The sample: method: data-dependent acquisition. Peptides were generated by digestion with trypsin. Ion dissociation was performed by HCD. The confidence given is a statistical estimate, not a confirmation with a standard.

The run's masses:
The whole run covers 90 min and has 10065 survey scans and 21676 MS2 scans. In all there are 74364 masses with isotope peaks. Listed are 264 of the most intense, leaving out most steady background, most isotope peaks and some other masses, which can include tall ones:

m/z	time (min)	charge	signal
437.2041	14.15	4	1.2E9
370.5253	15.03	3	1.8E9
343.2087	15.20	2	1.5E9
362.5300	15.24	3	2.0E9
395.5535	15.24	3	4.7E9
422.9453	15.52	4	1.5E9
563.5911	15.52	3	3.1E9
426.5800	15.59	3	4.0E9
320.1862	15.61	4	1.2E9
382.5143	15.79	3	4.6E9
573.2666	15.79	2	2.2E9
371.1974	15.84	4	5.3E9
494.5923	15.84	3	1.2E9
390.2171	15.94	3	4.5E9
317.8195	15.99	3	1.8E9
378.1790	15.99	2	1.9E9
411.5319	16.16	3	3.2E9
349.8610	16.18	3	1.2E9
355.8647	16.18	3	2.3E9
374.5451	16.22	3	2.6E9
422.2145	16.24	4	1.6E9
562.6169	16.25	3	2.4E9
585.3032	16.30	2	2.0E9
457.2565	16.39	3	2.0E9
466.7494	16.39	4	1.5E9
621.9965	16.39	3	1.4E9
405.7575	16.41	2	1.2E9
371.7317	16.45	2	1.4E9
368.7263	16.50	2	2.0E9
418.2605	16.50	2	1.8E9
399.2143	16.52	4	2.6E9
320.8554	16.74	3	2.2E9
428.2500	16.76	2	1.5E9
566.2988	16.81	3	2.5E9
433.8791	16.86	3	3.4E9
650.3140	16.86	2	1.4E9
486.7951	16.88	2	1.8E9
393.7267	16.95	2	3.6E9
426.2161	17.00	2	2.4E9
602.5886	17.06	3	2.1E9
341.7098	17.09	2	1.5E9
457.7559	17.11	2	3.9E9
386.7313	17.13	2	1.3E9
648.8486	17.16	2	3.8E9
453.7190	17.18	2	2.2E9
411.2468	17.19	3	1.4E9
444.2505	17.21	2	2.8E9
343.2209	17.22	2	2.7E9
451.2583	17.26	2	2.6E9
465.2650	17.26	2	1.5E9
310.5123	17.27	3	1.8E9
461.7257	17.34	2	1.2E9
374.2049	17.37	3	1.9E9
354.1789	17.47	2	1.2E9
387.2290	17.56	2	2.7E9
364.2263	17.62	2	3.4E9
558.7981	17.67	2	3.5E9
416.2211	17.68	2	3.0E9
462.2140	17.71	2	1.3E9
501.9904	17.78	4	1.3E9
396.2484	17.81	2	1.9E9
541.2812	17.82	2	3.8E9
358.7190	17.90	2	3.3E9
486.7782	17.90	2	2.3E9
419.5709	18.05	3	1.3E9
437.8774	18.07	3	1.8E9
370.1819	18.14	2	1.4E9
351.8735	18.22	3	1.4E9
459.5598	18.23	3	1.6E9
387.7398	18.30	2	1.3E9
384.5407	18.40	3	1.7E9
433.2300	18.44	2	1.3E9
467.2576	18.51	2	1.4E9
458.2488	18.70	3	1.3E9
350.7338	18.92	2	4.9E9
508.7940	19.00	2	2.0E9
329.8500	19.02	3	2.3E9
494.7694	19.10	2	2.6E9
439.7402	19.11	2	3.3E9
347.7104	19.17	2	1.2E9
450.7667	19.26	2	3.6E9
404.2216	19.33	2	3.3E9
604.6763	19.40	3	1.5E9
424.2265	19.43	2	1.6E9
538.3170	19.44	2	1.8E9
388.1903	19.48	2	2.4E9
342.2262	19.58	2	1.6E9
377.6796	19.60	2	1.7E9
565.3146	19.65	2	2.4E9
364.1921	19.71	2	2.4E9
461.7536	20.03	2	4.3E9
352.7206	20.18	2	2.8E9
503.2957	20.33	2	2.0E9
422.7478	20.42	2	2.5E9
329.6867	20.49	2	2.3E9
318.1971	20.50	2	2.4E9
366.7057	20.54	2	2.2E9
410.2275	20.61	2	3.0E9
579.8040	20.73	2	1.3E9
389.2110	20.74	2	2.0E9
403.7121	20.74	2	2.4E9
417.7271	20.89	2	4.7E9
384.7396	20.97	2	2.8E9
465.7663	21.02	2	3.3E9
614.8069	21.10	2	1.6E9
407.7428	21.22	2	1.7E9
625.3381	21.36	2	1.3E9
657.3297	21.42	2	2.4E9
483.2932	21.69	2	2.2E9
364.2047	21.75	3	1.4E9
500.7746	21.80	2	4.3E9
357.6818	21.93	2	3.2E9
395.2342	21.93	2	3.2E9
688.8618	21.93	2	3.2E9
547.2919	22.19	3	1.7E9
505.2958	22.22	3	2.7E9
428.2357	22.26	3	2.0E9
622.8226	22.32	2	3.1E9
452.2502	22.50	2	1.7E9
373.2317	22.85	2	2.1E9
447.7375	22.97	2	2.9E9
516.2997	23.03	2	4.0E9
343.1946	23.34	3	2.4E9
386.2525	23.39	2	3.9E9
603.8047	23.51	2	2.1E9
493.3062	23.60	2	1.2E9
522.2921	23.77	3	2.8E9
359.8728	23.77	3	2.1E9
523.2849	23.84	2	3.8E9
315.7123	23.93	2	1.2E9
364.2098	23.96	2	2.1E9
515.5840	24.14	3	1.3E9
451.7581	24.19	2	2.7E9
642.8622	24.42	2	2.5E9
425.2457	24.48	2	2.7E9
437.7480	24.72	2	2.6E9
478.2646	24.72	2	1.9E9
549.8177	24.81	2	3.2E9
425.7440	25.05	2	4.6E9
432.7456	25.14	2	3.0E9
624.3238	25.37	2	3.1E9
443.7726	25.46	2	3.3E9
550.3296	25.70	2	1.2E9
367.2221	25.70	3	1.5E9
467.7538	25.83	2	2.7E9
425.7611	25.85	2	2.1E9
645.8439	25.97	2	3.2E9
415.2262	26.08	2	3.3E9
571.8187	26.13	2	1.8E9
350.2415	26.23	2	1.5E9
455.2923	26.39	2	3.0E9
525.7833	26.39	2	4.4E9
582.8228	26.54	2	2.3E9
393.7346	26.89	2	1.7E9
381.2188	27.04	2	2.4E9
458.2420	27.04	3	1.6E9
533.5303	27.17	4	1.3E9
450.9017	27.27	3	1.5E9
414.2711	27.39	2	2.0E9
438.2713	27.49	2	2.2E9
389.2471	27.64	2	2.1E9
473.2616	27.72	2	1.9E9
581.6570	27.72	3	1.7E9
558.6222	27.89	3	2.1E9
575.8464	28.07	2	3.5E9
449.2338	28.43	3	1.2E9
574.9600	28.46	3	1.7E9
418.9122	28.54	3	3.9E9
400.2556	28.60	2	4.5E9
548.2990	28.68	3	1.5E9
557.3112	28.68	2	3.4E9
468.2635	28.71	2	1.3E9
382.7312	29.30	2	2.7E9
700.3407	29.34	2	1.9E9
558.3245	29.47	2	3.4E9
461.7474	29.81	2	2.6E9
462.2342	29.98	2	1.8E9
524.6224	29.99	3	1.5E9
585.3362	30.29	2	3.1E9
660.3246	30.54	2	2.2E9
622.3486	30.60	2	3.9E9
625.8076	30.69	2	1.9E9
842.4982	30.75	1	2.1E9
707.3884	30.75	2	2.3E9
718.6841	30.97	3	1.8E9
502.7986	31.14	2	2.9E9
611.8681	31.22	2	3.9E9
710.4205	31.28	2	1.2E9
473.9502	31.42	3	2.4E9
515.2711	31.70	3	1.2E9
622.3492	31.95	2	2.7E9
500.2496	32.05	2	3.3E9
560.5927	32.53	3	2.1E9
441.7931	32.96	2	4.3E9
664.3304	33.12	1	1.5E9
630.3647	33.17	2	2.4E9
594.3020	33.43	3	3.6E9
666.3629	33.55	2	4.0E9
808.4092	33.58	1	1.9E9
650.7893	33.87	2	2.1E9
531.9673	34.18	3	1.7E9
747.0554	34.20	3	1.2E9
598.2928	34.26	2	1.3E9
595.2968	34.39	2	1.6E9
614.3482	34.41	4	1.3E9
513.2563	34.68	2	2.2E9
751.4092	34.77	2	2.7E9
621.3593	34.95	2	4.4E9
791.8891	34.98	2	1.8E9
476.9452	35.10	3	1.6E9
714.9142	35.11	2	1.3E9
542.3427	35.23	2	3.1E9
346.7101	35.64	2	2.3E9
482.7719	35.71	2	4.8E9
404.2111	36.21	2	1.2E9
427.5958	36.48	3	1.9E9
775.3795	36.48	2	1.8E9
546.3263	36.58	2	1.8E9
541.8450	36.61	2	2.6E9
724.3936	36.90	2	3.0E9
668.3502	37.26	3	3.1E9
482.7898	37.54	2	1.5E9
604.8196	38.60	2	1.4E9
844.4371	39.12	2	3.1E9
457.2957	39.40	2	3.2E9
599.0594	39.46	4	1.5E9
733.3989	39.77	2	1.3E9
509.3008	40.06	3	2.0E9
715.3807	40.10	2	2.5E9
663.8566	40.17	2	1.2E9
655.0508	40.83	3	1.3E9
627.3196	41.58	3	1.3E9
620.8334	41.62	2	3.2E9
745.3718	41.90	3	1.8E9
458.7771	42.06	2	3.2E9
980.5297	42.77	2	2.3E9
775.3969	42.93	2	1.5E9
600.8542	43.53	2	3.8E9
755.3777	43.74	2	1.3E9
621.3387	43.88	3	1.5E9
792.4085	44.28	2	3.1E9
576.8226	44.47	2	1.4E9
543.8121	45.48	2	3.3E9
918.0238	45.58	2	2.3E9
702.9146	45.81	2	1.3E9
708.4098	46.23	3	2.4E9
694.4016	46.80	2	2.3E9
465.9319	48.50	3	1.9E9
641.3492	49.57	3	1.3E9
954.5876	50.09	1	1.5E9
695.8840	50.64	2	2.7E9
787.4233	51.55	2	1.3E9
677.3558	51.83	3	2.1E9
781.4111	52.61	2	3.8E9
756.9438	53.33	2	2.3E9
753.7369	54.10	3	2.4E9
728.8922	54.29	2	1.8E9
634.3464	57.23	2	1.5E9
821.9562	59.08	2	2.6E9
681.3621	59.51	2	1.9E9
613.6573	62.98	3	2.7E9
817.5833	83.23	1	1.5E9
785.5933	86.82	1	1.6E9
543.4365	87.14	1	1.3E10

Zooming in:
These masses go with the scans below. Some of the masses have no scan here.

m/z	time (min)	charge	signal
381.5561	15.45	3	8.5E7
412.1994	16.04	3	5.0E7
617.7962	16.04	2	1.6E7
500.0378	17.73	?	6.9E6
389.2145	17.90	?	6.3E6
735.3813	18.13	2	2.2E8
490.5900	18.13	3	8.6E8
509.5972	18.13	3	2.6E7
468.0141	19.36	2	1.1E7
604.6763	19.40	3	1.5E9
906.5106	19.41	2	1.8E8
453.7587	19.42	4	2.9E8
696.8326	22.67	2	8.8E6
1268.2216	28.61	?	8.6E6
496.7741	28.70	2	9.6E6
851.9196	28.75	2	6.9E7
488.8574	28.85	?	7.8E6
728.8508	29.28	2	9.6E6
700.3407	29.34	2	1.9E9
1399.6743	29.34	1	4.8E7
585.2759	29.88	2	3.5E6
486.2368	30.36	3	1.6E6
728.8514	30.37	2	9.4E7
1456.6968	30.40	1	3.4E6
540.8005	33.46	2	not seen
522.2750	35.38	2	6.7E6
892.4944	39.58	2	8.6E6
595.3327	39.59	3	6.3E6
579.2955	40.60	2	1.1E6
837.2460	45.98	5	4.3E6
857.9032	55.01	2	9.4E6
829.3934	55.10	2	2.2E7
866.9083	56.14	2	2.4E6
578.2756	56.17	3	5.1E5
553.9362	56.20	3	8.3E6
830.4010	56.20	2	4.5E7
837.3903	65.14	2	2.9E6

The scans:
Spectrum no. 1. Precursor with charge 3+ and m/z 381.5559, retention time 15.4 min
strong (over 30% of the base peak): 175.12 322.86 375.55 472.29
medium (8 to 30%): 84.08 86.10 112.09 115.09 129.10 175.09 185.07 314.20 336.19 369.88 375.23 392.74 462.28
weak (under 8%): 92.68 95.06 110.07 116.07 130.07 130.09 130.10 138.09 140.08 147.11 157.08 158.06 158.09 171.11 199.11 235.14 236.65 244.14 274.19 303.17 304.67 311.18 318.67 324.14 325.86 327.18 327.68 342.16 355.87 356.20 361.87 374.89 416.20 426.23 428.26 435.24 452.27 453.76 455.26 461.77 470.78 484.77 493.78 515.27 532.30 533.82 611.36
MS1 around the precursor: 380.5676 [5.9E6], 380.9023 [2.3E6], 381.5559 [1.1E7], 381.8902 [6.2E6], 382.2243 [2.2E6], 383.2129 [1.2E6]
Fragment matches: 175.12 = y1 +R, 274.19 = y2 +V, 375.23 = y3 +T, 472.29 = y4 +P, 236.65 = y4++, 392.74 = y7++ +GVR, 314.20 = y8+++ +R, 416.20 = b3 +W(ox)RG, 515.27 = b4 +V, 336.19 = b5++ +R, 435.24 = b7++ +PT, 484.77 = b8++ +V, 158.09 = y1-NH3, 455.26 = y4-NH3, 611.36 = y5-NH3, 462.28 = y8-NH3++, 342.16 = b2-NH3, 327.18 = b5-H2O++, 327.68 = b5-NH3++, 426.23 = b7-H2O++, 175.09 = a1, 375.55 = parent-H2O+++, 171.11 = PT-CO internal, 199.11 = PT internal, 112.09 = R-NH3 immonium
Plausible peptides:
* W(ox)RGVRPTVR (moderate, 75%)

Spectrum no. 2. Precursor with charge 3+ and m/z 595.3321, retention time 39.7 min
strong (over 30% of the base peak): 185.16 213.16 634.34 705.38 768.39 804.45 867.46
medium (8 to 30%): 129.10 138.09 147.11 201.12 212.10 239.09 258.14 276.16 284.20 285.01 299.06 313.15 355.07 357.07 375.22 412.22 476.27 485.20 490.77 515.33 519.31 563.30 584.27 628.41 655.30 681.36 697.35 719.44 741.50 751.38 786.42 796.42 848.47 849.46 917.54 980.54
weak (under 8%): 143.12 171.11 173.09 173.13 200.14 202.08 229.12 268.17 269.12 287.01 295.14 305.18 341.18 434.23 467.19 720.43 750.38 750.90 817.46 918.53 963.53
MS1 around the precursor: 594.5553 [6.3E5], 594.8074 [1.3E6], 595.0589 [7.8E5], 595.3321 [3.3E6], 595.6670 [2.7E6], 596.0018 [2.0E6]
Fragment matches: 147.11 = y1 +K, 276.16 = y2 +E, 375.22 = y3 +V, 476.27 = y4 +T, 563.30 = y5 +S, 634.34 = y6 +A, 705.38 = y7 +A, 804.45 = y8 +V, 917.54 = y9 +L, 750.90 = y15++, 786.42 = y16++ +A, 213.16 = b2 +VI, 284.20 = b3 +A, 768.39 = b8, 867.46 = b9 +V, 980.54 = b10 +L, 129.10 = y1-H2O, 258.14 = y2-H2O, 750.38 = b8-H2O, 185.16 = a2, 143.12 = VA-CO internal, 171.11 = VA internal, 173.13 = TV-CO internal, 201.12 = TV internal, 212.10 = PN internal, 229.12 = EV internal, 269.12 = PNG internal, 485.20 = PNGSE internal, 584.27 = PNGSEV internal
Plausible peptides:
* VIAPNGSEVLVAASTVEK (very strong, 99%)

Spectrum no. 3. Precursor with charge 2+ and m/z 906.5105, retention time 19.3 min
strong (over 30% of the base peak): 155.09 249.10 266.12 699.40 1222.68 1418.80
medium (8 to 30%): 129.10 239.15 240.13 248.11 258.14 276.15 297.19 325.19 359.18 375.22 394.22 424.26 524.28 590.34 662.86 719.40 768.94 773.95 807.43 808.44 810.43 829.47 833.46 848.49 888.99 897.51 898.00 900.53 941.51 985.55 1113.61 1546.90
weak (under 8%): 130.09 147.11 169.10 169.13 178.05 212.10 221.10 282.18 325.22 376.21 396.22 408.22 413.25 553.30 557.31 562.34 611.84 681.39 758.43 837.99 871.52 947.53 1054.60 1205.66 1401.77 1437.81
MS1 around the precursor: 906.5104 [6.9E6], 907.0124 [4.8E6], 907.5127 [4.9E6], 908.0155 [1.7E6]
Fragment matches: 147.11 = y1 +K, 276.15 = y2 +E, 375.22 = y3 +V, 699.40 = y7, 941.51 = y9 +NQ, 1054.60 = y10 +L, 1222.68 = y12 +PA, 611.84 = y12++, 1418.80 = y14 +PV, 1546.90 = y15 +K, 773.95 = y15++, 837.99 = y16++ +Q, 266.12 = b2 +HQ, 394.22 = b3 +K, 590.34 = b5 +PV, 758.43 = b7 +PA, 871.52 = b8 +L, 985.55 = b9 +N, 1113.61 = b10 +Q, 557.31 = b10++, 662.86 = b13++ +PGG, 1437.81 = b14 +I, 719.40 = b14++, 768.94 = b15++ +V, 833.46 = b16++ +E, 129.10 = y1-H2O, 130.09 = y1-NH3, 258.14 = y2-H2O, 681.39 = y7-H2O, 810.43 = y8-NH3, 1205.66 = y12-NH3, 1401.77 = y14-NH3, 829.47 = y16-NH3++, 248.11 = b2-H2O, 249.10 = b2-NH3, 376.21 = b3-H2O, 562.34 = a5, 897.51 = parent-H2O++, 898.00 = parent-NH3++, 169.10 = PA internal, 212.10 = PGG internal, 282.18 = PAL internal, 325.19 = PGGI internal, 325.22 = KPV internal, 396.22 = PALN internal, 424.26 = PGGIV internal, 524.28 = PALNQ internal, 553.30 = PGGIVE internal
Plausible peptides:
* HQKPVPALNQPGGIVEK (very strong, 99%)

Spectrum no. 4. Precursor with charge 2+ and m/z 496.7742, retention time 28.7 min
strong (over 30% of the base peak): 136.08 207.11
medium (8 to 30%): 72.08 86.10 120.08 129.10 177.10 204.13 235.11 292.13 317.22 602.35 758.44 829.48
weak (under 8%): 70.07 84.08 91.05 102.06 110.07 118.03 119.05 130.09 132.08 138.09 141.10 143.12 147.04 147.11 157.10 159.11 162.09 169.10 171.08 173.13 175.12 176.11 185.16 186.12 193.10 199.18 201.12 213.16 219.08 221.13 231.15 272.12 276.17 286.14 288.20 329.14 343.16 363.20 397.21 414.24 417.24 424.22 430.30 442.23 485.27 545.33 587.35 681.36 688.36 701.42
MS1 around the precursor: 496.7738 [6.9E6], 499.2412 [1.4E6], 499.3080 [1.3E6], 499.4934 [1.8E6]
Fragment matches: -
Plausible peptides: unassigned

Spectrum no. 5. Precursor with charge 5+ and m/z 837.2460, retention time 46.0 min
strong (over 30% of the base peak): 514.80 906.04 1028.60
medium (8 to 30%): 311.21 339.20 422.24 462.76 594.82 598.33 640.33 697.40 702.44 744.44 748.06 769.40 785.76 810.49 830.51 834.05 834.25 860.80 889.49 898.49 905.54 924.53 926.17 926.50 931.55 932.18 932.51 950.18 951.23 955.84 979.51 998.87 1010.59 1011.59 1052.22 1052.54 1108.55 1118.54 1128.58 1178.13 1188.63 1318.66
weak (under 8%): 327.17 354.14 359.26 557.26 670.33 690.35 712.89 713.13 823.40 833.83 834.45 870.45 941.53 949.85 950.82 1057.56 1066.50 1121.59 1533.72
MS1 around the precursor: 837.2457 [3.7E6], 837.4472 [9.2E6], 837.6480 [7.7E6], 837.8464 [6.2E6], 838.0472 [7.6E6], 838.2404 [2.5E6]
Fragment matches: 359.26 = y3 +VLK, 702.44 = y6 +TEI, 931.55 = y8 +TQ, 1028.60 = y9 +P, 514.80 = y9++, 1188.63 = y10 +C(cam), 594.82 = y10++, 598.33 = b6, 697.40 = b7 +V, 810.49 = b8 +I, 924.53 = b9 +N, 462.76 = b9++, 1057.56 = b20++, 1121.59 = b21++ +Q, 748.06 = b21+++, 1178.13 = b22++ +L, 785.76 = b22+++, 860.80 = b25+++ +PAG, 898.49 = b26+++ +I, 932.18 = b27+++ +T, 955.84 = b28+++ +A, 998.87 = b29+++ +E, 1052.22 = b30+++ +C(cam), 1010.59 = y9-H2O, 327.17 = PTQ internal, 339.20 = QLP internal, 557.26 = PTQTE internal, 690.35 = PVDHQL internal, 932.51 = b27+++ isotope, 1011.59 = y9-H2O isotope, 1052.54 = b30+++ isotope
Plausible peptides:
* (cam)-AAVKGNVINLSLGFSHPVDHQLPAGITAEC(cam)PTQTEIVLK (very weak, 30%)
* AAVK(cam)GNVINLSLGFSHPVDHQLPAGITAEC(cam)PTQTEIVLK (very weak, 10%)
Same sequence; the site is what is uncertain.

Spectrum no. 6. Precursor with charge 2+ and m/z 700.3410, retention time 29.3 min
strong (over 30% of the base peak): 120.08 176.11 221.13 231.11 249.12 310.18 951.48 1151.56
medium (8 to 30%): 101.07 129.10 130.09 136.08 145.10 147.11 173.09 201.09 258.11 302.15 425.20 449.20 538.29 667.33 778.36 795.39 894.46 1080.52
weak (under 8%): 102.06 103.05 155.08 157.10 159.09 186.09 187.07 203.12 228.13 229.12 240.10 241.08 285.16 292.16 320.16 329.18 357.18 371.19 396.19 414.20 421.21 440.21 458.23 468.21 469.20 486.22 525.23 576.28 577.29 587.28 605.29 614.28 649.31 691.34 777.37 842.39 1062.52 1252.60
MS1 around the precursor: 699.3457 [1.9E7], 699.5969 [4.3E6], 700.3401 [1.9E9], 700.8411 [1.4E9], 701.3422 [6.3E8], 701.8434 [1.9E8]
Fragment matches: 147.11 = y1 +K, 310.18 = y2 +Y, 425.20 = y3 +D, 538.29 = y4 +I, 667.33 = y5 +E, 795.39 = y6 +Q, 894.46 = y7 +V, 951.48 = y8 +G, 1080.52 = y9 +E, 1151.56 = y10 +A, 576.28 = y10++, 1252.60 = y11 +T, 249.12 = b2 +FT, 320.16 = b3 +A, 449.20 = b4 +E, 605.29 = b6 +GV, 129.10 = y1-H2O, 130.09 = y1-NH3, 649.31 = y5-H2O, 777.37 = y6-H2O, 778.36 = y6-NH3, 231.11 = b2-H2O, 302.15 = b3-H2O, 587.28 = b6-H2O, 221.13 = a2, 292.16 = a3, 421.21 = a4, 577.29 = a6, 691.34 = parent-H2O++, 145.10 = TA-CO internal, 155.08 = TA-H2O internal, 157.10 = GV internal, 173.09 = TA internal, 187.07 = EG internal, 201.09 = AE internal, 228.13 = VQ internal, 229.12 = ID internal, 240.10 = QE-H2O internal, 258.11 = QE internal, 285.16 = GVQ internal, 357.18 = VQE internal, 371.19 = QEI internal, 414.20 = EGVQ internal, 486.22 = QEID internal, 101.07 = Q immonium, 102.06 = E immonium, 120.08 = F immonium, 136.08 = Y immonium
Plausible peptides:
* FTAEGVQEIDYK (very strong, 99%)

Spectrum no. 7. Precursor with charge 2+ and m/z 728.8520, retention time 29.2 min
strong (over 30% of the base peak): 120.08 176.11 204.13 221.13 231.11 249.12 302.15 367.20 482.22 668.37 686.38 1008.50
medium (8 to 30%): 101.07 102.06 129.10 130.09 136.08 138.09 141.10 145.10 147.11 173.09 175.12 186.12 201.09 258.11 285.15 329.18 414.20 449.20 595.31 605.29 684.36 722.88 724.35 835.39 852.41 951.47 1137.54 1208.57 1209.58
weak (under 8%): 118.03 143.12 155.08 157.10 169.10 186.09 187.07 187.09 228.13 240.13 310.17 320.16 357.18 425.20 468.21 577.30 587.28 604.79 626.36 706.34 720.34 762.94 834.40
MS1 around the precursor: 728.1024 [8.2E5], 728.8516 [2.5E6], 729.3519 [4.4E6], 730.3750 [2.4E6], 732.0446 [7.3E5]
Compared with scan 6, this peptide measures about 57.02 Da heavier. Shared peaks include that scan's b2, b3, b4, b6, y1 and y2. Shifted by that mass: that scan's y3 to 482.22, y4 to 595.31, y5 to 724.35, y6 to 852.41, y7 to 951.47.
Fragment matches: 147.11 = y1 +K, 310.17 = y2 +Y, 482.22 = y3 +D(cam), 595.31 = y4 +I, 724.35 = y5 +E, 852.41 = y6 +Q, 951.47 = y7 +V, 1008.50 = y8 +G, 1137.54 = y9 +E, 1208.57 = y10 +A, 604.79 = y10++, 249.12 = b2 +FT, 320.16 = b3 +A, 449.20 = b4 +E, 605.29 = b6 +GV, 129.10 = y1-H2O, 130.09 = y1-NH3, 577.30 = y4-H2O, 706.34 = y5-H2O, 834.40 = y6-H2O, 835.39 = y6-NH3, 231.11 = b2-H2O, 302.15 = b3-H2O, 587.28 = b6-H2O, 221.13 = a2, 720.34 = parent-NH3++, 145.10 = TA-CO internal, 155.08 = TA-H2O internal, 157.10 = GV internal, 173.09 = TA internal, 187.07 = EG internal, 201.09 = AE internal, 228.13 = VQ internal, 258.11 = QE internal, 285.15 = GVQ internal, 357.18 = VQE internal, 414.20 = EGVQ internal, 101.07 = Q immonium, 102.06 = E immonium, 120.08 = F immonium, 136.08 = Y immonium, 1209.58 = y10 isotope
Plausible peptides:
* FTAEGVQEID(cam)YK (weak, 55%)
* FTAEGVQEIDYK(cam) (very weak, 10%)
Same sequence; the site is what is uncertain.

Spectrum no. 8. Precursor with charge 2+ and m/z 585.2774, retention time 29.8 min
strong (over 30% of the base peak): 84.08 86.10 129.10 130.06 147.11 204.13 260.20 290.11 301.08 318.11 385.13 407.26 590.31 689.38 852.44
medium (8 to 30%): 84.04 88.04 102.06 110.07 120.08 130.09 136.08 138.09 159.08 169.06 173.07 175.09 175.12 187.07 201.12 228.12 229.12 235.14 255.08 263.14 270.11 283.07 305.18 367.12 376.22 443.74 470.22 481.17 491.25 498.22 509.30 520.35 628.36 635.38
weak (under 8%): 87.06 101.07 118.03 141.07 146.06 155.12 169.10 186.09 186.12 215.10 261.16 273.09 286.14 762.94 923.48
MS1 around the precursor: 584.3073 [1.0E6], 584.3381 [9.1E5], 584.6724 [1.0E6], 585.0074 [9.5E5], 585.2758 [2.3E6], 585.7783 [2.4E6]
Fragment matches: 147.11 = y1 +K, 204.13 = y2 +G, 305.18 = y3 +T, 376.22 = y4 +A, 491.25 = y5 +D, 590.31 = y6 +V, 689.38 = y7 +V, 852.44 = y8 +Y, 318.11 = b2 +DW(ox), 481.17 = b3 +Y, 129.10 = y1-H2O, 130.09 = y1-NH3, 186.12 = y2-H2O, 88.04 = a1, 290.11 = a2, 286.14 = VDA internal, 84.08 = K-NH3 immonium, 136.08 = Y immonium
Plausible peptides:
* DW(ox)YVVDATGK (moderate, 75%)

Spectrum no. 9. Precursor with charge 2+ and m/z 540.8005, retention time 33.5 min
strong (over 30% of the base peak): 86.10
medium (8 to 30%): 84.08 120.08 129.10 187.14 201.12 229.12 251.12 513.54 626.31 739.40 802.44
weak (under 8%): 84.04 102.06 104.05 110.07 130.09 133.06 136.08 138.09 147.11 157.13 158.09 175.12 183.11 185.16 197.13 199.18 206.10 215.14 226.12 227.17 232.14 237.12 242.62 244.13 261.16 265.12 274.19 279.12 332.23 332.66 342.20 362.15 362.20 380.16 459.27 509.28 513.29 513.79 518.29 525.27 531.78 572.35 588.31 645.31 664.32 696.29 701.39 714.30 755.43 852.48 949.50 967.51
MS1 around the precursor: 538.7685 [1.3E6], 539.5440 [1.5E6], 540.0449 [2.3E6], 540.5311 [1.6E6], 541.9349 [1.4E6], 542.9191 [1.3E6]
Fragment matches: 147.11 = y1 +K, 261.16 = y2 +N, 362.20 = y3 +T, 525.27 = y4 +Y, 626.31 = y5 +T, 739.40 = y6 +L, 852.48 = y7 +I, 967.51 = y8 +D, 229.12 = b2 +LD, 342.20 = b3 +I, 129.10 = y1-H2O, 130.09 = y1-NH3, 244.13 = y2-NH3, 949.50 = y8-H2O, 802.44 = b7-H2O, 201.12 = a2, 187.14 = LT-CO internal, 197.13 = LT-H2O internal, 199.18 = IL-CO internal, 215.14 = LT internal, 227.17 = IL internal, 237.12 = TY-CO internal, 265.12 = TY internal, 84.08 = K-NH3 immonium, 86.10 = L/I immonium, 136.08 = Y immonium
Plausible peptides:
* LDILTYTNK (very strong, 99%)

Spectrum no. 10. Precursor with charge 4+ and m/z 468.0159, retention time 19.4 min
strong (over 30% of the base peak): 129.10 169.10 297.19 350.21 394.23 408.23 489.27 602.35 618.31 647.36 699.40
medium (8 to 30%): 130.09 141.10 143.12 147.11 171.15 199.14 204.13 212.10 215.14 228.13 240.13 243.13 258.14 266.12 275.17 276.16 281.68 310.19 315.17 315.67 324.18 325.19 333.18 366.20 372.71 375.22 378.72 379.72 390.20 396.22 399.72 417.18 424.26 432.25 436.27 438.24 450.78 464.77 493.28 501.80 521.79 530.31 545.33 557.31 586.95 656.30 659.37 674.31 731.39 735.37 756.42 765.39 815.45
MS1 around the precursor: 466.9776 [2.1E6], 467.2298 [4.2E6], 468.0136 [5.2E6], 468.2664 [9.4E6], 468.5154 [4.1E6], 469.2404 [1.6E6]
Against scan 3, the neutral mass is about 57.03 Da heavier. Recurring here: that scan's b2, y1, y2, y3 and y7. Moved by the same mass: that scan's b5 to 647.36, b7 to 815.45.
Fragment matches: 147.11 = y1 +K, 276.16 = y2 +E, 375.22 = y3 +V, 545.33 = y5 +GI, 602.35 = y6 +G, 699.40 = y7 +P, 350.21 = y7++, 266.12 = b2 +HQ, 647.36 = b5 +K(cam)PV, 324.18 = b5++, 372.71 = b6++ +P, 815.45 = b7 +A, 408.23 = b7++, 464.77 = b8++ +L, 521.79 = b9++ +N, 129.10 = y1-H2O, 130.09 = y1-NH3, 258.14 = y2-H2O, 315.67 = b5-NH3++, 399.72 = b7-NH3++, 141.10 = PA-CO internal, 169.10 = PA internal, 212.10 = PGG internal, 228.13 = LN internal, 325.19 = PGGI internal, 424.26 = PGGIV internal
Plausible peptides:
* HQK(cam)PVPALNQPGGIVEK (weak, 55%)
* (cam)-HQKPVPALNQPGGIVEK (very weak, 10%)
* H(cam)QKPVPALNQPGGIVEK (very weak, 5%)
Same sequence; the site is what is uncertain.

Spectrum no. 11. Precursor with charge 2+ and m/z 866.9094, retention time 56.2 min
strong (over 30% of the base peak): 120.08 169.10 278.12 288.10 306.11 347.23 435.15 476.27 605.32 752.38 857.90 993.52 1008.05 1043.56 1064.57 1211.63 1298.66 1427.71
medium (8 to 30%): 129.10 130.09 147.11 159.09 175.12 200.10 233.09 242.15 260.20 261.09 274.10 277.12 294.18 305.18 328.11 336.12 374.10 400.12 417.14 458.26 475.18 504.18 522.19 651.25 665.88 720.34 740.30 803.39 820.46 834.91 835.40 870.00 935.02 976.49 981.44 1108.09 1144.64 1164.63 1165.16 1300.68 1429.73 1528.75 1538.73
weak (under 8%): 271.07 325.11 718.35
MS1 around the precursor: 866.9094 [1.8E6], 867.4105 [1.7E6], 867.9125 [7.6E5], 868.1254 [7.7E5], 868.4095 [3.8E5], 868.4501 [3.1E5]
Fragment matches: 147.11 = y1 +K, 260.20 = y2 +L, 347.23 = y3 +S, 476.27 = y4 +E, 605.32 = y5 +E, 752.38 = y6 +F, 993.52 = y8 +QL, 1064.57 = y9 +A, 1211.63 = y10 +F, 1298.66 = y11 +S, 1427.71 = y12 +E, 1528.75 = y13 +T, 306.11 = b2 +(cam)-M(ox)T, 435.15 = b3 +E, 522.19 = b4 +S, 981.44 = b8, 129.10 = y1-H2O, 130.09 = y1-NH3, 458.26 = y4-H2O, 976.49 = y8-NH3, 288.10 = b2-H2O, 417.14 = b3-H2O, 504.18 = b4-H2O, 651.25 = b5-H2O, 278.12 = a2, 834.91 = parent-CH4SO++, 857.90 = parent-H2O++, 200.10 = AQ internal, 242.15 = QL internal, 277.12 = FE internal, 120.08 = F immonium
Plausible peptides:
* (cam)-M(ox)TESFAQLFEESLK (strong, 90%)

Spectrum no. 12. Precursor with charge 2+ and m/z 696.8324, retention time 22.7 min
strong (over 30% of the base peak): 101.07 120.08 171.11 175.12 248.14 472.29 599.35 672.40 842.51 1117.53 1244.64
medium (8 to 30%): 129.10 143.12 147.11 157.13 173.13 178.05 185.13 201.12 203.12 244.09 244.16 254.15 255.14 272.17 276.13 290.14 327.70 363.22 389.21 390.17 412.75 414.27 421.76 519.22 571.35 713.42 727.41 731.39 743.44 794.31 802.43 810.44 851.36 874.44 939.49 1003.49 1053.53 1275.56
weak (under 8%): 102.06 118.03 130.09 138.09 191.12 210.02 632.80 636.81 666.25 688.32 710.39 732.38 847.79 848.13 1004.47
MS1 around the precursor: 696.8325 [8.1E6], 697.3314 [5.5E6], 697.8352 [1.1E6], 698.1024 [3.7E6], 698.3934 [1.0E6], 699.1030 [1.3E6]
Fragment matches: 175.12 = y1 +R, 290.14 = y2 +D, 389.21 = y3 +V, 599.35 = y5 +PI, 727.41 = y6 +Q, 874.44 = y7 +M(ox), 1003.49 = y8 +E, 1117.53 = y9 +N, 632.80 = y10++ +F, 276.13 = b2 +(cam)-AF, 390.17 = b3 +N, 519.22 = b4 +E, 666.25 = b5 +M(ox), 794.31 = b6 +Q, 710.39 = y6-NH3, 810.44 = y7-CH4SO, 939.49 = y8-CH4SO, 1053.53 = y9-CH4SO, 101.07 = a1, 248.14 = a2, 688.32 = parent-NH3++, 244.09 = NE internal, 102.06 = E immonium, 120.08 = F immonium
Plausible peptides:
* (cam)-AFNEM(ox)QPIVDR (moderate, 80%)

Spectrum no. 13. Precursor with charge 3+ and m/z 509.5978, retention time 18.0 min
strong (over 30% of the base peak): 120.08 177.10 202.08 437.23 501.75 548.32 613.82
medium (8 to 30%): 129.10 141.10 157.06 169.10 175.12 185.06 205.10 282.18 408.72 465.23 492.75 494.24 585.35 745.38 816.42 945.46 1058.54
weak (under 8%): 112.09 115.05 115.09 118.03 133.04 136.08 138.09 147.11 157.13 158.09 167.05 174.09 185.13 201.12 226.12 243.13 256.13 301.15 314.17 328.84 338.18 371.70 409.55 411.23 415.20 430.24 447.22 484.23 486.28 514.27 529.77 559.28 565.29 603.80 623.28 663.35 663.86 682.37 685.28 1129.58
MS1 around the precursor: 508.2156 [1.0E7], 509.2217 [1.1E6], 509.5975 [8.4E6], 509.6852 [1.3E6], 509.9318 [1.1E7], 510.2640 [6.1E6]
Fragment matches: 175.12 = y1 +R, 585.35 = y4 +PQK(cam), 745.38 = y5 +C(cam), 816.42 = y6 +A, 945.46 = y7 +E, 1058.54 = y8 +L, 529.77 = y8++, 1129.58 = y9 +A, 565.29 = y9++, 613.82 = y10++ +P, 409.55 = y10+++, 663.35 = y11++ +V, 202.08 = b2 +SN, 301.15 = b3 +V, 158.09 = y1-NH3, 185.06 = b2-NH3, 174.09 = a2, 282.18 = PAL internal, 314.17 = ALE internal, 411.23 = PALE internal, 112.09 = R-NH3 immonium, 133.04 = C(cam) immonium, 663.86 = y11++ isotope
Plausible peptides:
* SNVPALEAC(cam)PQK(cam)R (moderate, 70%)

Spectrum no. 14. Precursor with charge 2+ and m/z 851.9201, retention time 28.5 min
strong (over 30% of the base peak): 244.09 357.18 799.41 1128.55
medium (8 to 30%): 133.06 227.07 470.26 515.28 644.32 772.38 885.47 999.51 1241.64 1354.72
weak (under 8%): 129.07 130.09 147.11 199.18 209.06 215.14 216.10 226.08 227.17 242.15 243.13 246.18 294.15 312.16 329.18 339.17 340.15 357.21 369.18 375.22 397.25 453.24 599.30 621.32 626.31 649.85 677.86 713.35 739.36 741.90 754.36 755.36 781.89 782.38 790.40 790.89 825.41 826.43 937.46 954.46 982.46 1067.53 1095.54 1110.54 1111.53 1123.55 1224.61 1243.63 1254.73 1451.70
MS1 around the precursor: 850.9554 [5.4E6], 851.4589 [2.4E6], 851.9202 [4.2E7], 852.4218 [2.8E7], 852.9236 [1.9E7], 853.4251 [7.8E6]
Fragment matches: -
Plausible peptides: unknown

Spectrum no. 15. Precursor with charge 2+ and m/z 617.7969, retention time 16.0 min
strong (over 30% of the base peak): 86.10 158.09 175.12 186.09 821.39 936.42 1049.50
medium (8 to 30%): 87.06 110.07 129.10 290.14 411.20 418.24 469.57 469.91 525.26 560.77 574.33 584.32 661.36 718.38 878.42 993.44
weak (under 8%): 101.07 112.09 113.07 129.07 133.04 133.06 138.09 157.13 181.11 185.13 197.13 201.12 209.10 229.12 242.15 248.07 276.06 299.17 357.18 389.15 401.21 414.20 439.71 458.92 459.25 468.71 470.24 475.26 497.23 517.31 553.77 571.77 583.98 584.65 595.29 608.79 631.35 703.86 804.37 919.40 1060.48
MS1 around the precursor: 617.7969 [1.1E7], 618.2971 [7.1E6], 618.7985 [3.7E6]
Fragment matches: 175.12 = y1 +R, 290.14 = y2 +D, 418.24 = y3 +K, 517.31 = y4 +V, 574.33 = y5 +G, 661.36 = y6 +S, 821.39 = y7 +C(cam), 411.20 = y7++, 936.42 = y8 +D, 468.71 = y8++, 1049.50 = y9 +L, 525.26 = y9++, 560.77 = y10++ +A, 186.09 = b2 +(cam)-GA, 299.17 = b3 +L, 414.20 = b4 +D, 1060.48 = b10, 401.21 = y3-NH3, 804.37 = y7-NH3, 919.40 = y8-NH3, 87.06 = a1, 158.09 = a2, 608.79 = parent-H2O++, 157.13 = AL-CO internal, 185.13 = AL internal, 201.12 = LD-CO internal, 229.12 = LD internal, 248.07 = C(cam)S internal, 276.06 = DC(cam) internal, 389.15 = LDC(cam) internal, 86.10 = L/I immonium, 112.09 = R-NH3 immonium, 133.04 = C(cam) immonium
Plausible peptides:
* (cam)-GALDC(cam)SGVKDR (strong, 85%)

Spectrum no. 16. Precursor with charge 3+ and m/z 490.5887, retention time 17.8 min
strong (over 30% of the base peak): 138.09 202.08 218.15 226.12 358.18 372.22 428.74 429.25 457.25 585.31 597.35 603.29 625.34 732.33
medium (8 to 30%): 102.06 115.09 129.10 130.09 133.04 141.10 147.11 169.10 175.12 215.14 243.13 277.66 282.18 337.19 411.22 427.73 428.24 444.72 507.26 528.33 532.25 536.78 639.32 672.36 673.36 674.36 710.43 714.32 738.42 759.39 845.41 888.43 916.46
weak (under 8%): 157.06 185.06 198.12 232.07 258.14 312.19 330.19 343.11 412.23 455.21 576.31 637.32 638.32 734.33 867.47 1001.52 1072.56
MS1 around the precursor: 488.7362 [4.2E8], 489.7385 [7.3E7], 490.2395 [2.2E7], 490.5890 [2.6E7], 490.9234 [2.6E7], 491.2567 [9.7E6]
Fragment matches: 175.12 = y1 +R, 528.33 = y4 +PQK, 759.39 = y6 +AC(cam), 888.43 = y7 +E, 444.72 = y7++, 1001.52 = y8 +L, 1072.56 = y9 +A, 536.78 = y9++, 585.31 = y10++ +P, 202.08 = b2 +SN, 576.31 = y10-H2O++, 185.06 = b2-NH3, 639.32 = b12-H2O++, 102.06 = E immonium, 133.04 = C(cam) immonium
Plausible peptides:
* SNVPALEAC(cam)PQKR (strong, 90%)

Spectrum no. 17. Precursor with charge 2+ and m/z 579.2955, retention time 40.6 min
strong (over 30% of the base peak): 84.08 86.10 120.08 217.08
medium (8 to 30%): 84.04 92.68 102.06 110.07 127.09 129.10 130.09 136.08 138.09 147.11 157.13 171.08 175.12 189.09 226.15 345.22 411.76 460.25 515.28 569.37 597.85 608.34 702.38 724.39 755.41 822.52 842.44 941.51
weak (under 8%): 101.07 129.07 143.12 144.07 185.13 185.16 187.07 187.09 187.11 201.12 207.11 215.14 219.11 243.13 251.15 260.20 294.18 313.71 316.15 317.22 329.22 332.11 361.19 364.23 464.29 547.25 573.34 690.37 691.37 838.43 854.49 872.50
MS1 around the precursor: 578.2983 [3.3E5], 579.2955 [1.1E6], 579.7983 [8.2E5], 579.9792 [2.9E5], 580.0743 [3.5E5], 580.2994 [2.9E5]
Fragment matches: 147.11 = y1 +K, 260.20 = y2 +L, 317.22 = y3 +G, 464.29 = y4 +F, 608.34 = y6 +GS, 755.41 = y7 +F, 842.44 = y8 +S, 941.51 = y9 +V, 217.08 = b2 +TD, 316.15 = b3 +V, 129.10 = y1-H2O, 130.09 = y1-NH3, 189.09 = a2, 187.11 = VS internal, 84.08 = K-NH3 immonium, 86.10 = L/I immonium, 120.08 = F immonium
Plausible peptides:
* TDVSFGSFGLK (very strong, 99%)

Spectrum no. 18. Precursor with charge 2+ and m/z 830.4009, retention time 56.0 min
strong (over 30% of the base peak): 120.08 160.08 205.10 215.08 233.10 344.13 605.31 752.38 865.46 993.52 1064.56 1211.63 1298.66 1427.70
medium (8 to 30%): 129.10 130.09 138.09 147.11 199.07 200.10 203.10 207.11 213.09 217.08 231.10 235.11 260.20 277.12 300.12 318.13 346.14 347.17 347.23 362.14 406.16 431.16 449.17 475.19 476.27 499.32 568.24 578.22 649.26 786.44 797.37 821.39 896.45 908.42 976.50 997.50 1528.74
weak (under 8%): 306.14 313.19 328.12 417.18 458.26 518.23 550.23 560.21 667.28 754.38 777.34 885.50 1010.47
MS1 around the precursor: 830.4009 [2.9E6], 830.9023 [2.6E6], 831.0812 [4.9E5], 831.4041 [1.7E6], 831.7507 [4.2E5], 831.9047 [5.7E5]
Against scan 11, the neutral mass is about 73.02 Da lighter. Shared peaks include scan 11's y5, y6, y8, y9, y10, y11, y12 and y13. Shifted by that mass: scan 11's b2 to 233.10, b3 to 362.14, b4 to 449.17, b8 to 908.42.
Fragment matches: 147.11 = y1 +K, 260.20 = y2 +L, 347.23 = y3 +S, 476.27 = y4 +E, 605.31 = y5 +E, 752.38 = y6 +F, 865.46 = y7 +L, 993.52 = y8 +Q, 1064.56 = y9 +A, 1211.63 = y10 +F, 1298.66 = y11 +S, 1427.70 = y12 +E, 1528.74 = y13 +T, 233.10 = b2 +MT, 362.14 = b3 +E, 449.17 = b4 +S, 667.28 = b6 +FA, 908.42 = b8 +QL, 129.10 = y1-H2O, 130.09 = y1-NH3, 458.26 = y4-H2O, 976.50 = y8-NH3, 215.08 = b2-H2O, 344.13 = b3-H2O, 431.16 = b4-H2O, 578.22 = b5-H2O, 649.26 = b6-H2O, 205.10 = a2, 821.39 = parent-H2O++, 199.07 = ES-H2O internal, 200.10 = AQ internal, 203.10 = TE-CO internal, 207.11 = SF-CO internal, 213.09 = TE-H2O internal, 217.08 = ES internal, 231.10 = TE internal, 235.11 = SF internal, 277.12 = FE internal, 300.12 = TES-H2O internal, 306.14 = SFA internal, 313.19 = AQL internal, 318.13 = TES internal, 347.17 = FAQ internal, 406.16 = FEE internal, 120.08 = F immonium
Plausible peptides:
* MTESFAQLFEESLK (very strong, 99%)

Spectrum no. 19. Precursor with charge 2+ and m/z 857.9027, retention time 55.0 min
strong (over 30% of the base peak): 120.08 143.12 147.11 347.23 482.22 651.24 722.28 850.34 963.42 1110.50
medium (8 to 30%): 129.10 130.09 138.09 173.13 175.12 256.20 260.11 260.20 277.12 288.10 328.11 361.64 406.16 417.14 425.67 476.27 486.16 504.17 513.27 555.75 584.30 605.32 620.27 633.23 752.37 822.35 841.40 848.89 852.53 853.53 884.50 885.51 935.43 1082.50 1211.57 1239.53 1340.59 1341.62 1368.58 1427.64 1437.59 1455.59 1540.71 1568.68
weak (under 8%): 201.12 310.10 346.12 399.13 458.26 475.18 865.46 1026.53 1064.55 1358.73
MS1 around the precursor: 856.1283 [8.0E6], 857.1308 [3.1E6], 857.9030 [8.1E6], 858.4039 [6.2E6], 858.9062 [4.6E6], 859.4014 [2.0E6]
Fragment matches: 147.11 = y1 +K, 260.20 = y2 +L, 347.23 = y3 +S, 476.27 = y4 +E, 605.32 = y5 +E, 752.37 = y6 +F, 865.46 = y7 +L, 1064.55 = y9 +AQ, 288.10 = b2 +(ac)-MN, 417.14 = b3 +E, 504.17 = b4 +S, 651.24 = b5 +F, 722.28 = b6 +A, 850.34 = b7 +Q, 963.42 = b8 +L, 1110.50 = b9 +F, 1239.53 = b10 +E, 1368.58 = b11 +E, 1568.68 = b13 +SL, 129.10 = y1-H2O, 130.09 = y1-NH3, 458.26 = y4-H2O, 399.13 = b3-H2O, 486.16 = b4-H2O, 633.23 = b5-H2O, 1437.59 = b12-H2O, 260.11 = a2, 822.35 = a7, 935.43 = a8, 1082.50 = a9, 1540.71 = a13, 848.89 = parent-H2O++, 173.13 = SL-CO internal, 201.12 = SL internal, 277.12 = FE internal, 328.11 = EES-H2O internal, 346.12 = EES internal, 406.16 = FEE internal, 120.08 = F immonium
Plausible peptides:
* (ac)-MNESFAQLFEESLK (very strong, 99%)

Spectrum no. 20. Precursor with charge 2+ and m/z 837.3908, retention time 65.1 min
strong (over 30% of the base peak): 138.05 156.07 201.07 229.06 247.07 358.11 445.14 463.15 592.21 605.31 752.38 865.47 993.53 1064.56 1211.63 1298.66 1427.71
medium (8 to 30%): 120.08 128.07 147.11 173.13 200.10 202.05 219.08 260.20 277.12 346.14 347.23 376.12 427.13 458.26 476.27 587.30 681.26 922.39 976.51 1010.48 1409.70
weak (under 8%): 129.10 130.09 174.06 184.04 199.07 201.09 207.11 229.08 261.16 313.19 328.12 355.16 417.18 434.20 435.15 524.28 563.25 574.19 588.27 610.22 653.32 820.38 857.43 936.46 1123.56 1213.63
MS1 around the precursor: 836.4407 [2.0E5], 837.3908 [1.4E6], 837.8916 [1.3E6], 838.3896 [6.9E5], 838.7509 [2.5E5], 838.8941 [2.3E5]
Compared with scan 19, this peptide measures about 41.02 Da lighter. Recurring here: that scan's y1, y2, y3, y4, y5, y6, y7 and y9. Moved by the same mass: that scan's b2 to 247.07, b3 to 376.12, b4 to 463.15, b5 to 610.22, b6 to 681.26.
Fragment matches: 147.11 = y1 +K, 260.20 = y2 +L, 347.23 = y3 +S, 476.27 = y4 +E, 605.31 = y5 +E, 752.38 = y6 +F, 865.47 = y7 +L, 993.53 = y8 +Q, 1064.56 = y9 +A, 1211.63 = y10 +F, 1298.66 = y11 +S, 1427.71 = y12 +E, 247.07 = b2 +MN(deam), 376.12 = b3 +E, 463.15 = b4 +S, 610.22 = b5 +F, 681.26 = b6 +A, 922.39 = b8 +QL, 129.10 = y1-H2O, 130.09 = y1-NH3, 458.26 = y4-H2O, 587.30 = y5-H2O, 976.51 = y8-NH3, 524.28 = y9-NH3++, 1409.70 = y12-H2O, 229.06 = b2-H2O, 358.11 = b3-H2O, 445.14 = b4-H2O, 592.21 = b5-H2O, 219.08 = a2, 435.15 = a4, 200.10 = AQ internal, 261.16 = LF internal, 277.12 = FE internal, 313.19 = AQL internal, 434.20 = SFAQ internal, 120.08 = F immonium
Plausible peptides:
* MN(deam)ESFAQLFEESLK (moderate, 75%)

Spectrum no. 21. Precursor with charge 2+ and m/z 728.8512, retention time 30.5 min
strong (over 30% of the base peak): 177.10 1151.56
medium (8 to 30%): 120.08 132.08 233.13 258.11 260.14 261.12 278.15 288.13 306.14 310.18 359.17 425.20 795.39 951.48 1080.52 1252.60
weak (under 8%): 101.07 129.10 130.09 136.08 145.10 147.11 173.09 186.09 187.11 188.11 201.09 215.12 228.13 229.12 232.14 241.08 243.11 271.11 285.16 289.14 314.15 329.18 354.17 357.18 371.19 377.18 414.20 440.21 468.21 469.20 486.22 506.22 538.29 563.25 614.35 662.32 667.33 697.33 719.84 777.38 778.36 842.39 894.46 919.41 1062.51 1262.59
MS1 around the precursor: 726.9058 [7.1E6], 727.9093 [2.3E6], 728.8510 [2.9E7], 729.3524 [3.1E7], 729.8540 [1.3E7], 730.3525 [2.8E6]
Against scan 6, the neutral mass is about 57.02 Da heavier. Recurring here: scan 6's y4, y5, y6, y7, y8, y9, y10 and y11. Moved by the same mass: scan 6's b2 to 306.14, b3 to 377.18, b4 to 506.22, b6 to 662.32.
Fragment matches: 147.11 = y1 +K, 310.18 = y2 +Y, 425.20 = y3 +D, 538.29 = y4 +I, 667.33 = y5 +E, 795.39 = y6 +Q, 894.46 = y7 +V, 951.48 = y8 +G, 1080.52 = y9 +E, 1151.56 = y10 +A, 1252.60 = y11 +T, 306.14 = b2 +(cam)-FT, 377.18 = b3 +A, 506.22 = b4 +E, 563.25 = b5 +G, 662.32 = b6 +V, 919.41 = b8 +QE, 129.10 = y1-H2O, 130.09 = y1-NH3, 777.38 = y6-H2O, 778.36 = y6-NH3, 1062.51 = y9-H2O, 288.13 = b2-H2O, 359.17 = b3-H2O, 177.10 = a1, 278.15 = a2, 719.84 = parent-H2O++, 145.10 = TA-CO internal, 173.09 = TA internal, 201.09 = AE internal, 228.13 = VQ internal, 229.12 = ID internal, 258.11 = QE internal, 285.16 = GVQ internal, 357.18 = VQE internal, 371.19 = QEI internal, 414.20 = EGVQ internal, 101.07 = Q immonium, 120.08 = F immonium, 136.08 = Y immonium
Plausible peptides:
* (cam)-FTAEGVQEIDYK (strong, 85%)

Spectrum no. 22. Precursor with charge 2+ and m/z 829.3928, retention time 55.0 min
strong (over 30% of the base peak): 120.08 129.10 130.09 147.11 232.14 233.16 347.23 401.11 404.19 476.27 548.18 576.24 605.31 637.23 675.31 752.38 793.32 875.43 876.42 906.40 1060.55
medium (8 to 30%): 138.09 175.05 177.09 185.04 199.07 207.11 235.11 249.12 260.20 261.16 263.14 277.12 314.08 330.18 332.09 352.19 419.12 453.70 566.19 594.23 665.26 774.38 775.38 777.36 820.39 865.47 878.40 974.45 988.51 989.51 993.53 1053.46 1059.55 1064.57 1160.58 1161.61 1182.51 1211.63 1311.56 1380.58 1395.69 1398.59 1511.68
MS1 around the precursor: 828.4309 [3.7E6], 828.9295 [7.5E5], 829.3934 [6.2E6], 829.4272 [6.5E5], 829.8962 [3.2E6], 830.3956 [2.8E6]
Fragment matches: 147.11 = y1 +K, 260.20 = y2 +L, 347.23 = y3 +S, 476.27 = y4 +E, 605.31 = y5 +E, 752.38 = y6 +F, 865.47 = y7 +L, 993.53 = y8 +Q, 1064.57 = y9 +A, 1211.63 = y10 +F, 594.23 = b5, 665.26 = b6 +A, 793.32 = b7 +Q, 906.40 = b8 +L, 1053.46 = b9 +F, 1182.51 = b10 +E, 1311.56 = b11 +E, 1398.59 = b12 +S, 1511.68 = b13 +L, 129.10 = y1-H2O, 130.09 = y1-NH3, 1380.58 = b12-H2O, 820.39 = parent-H2O++, 207.11 = SF-CO internal, 233.16 = LF-CO internal, 235.11 = SF internal, 249.12 = FE-CO internal, 261.16 = LF internal, 277.12 = FE internal, 120.08 = F immonium
Plausible peptides:
* M(ox)T(-h2o)ESFAQLFEESLK (weak, 40%)
* M(ox)TE(-h2o)SFAQLFEESLK (very weak, 30%)
* M(ox)TES(-h2o)FAQLFEESLK (very weak, 20%)
Same sequence; the site is what is uncertain.

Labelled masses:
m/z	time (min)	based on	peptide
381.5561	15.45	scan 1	W(ox)RGVRPTVR (uncertain)
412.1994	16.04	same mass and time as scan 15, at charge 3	(cam)-GALDC(cam)SGVKDR
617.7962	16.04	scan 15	(cam)-GALDC(cam)SGVKDR
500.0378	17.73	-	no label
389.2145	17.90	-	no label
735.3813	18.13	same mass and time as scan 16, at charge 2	SNVPALEAC(cam)PQKR
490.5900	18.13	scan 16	SNVPALEAC(cam)PQKR
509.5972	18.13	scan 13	SNVPALEAC(cam)PQK(cam)R (uncertain)
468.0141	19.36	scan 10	HQK(cam)PVPALNQPGGIVEK (uncertain)
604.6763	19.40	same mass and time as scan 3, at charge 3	HQKPVPALNQPGGIVEK
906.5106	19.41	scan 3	HQKPVPALNQPGGIVEK
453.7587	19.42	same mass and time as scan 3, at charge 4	HQKPVPALNQPGGIVEK
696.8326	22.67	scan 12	(cam)-AFNEM(ox)QPIVDR (uncertain)
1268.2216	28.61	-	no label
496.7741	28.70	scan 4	no label
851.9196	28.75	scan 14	no label
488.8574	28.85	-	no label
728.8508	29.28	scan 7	FTAEGVQEID(cam)YK (uncertain)
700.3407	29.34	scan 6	FTAEGVQEIDYK
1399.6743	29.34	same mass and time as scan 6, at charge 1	FTAEGVQEIDYK
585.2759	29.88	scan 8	DW(ox)YVVDATGK (uncertain)
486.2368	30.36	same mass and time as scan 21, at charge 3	(cam)-FTAEGVQEIDYK
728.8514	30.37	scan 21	(cam)-FTAEGVQEIDYK
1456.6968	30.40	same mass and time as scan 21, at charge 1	(cam)-FTAEGVQEIDYK
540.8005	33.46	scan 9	LDILTYTNK
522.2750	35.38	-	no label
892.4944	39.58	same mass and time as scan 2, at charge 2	VIAPNGSEVLVAASTVEK
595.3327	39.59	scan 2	VIAPNGSEVLVAASTVEK
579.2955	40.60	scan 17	TDVSFGSFGLK
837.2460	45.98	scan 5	(cam)-AAVKGNVINLSLGFSHPVDHQLPAGITAEC(cam)PTQTEIVLK (only a guess)
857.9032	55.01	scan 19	(ac)-MNESFAQLFEESLK
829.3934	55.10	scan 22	M(ox)T(-h2o)ESFAQLFEESLK (site uncertain)
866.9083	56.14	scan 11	(cam)-M(ox)TESFAQLFEESLK
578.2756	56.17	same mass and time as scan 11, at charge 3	(cam)-M(ox)TESFAQLFEESLK
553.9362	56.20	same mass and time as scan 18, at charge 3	MTESFAQLFEESLK
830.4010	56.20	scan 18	MTESFAQLFEESLK
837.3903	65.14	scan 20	MN(deam)ESFAQLFEESLK (uncertain)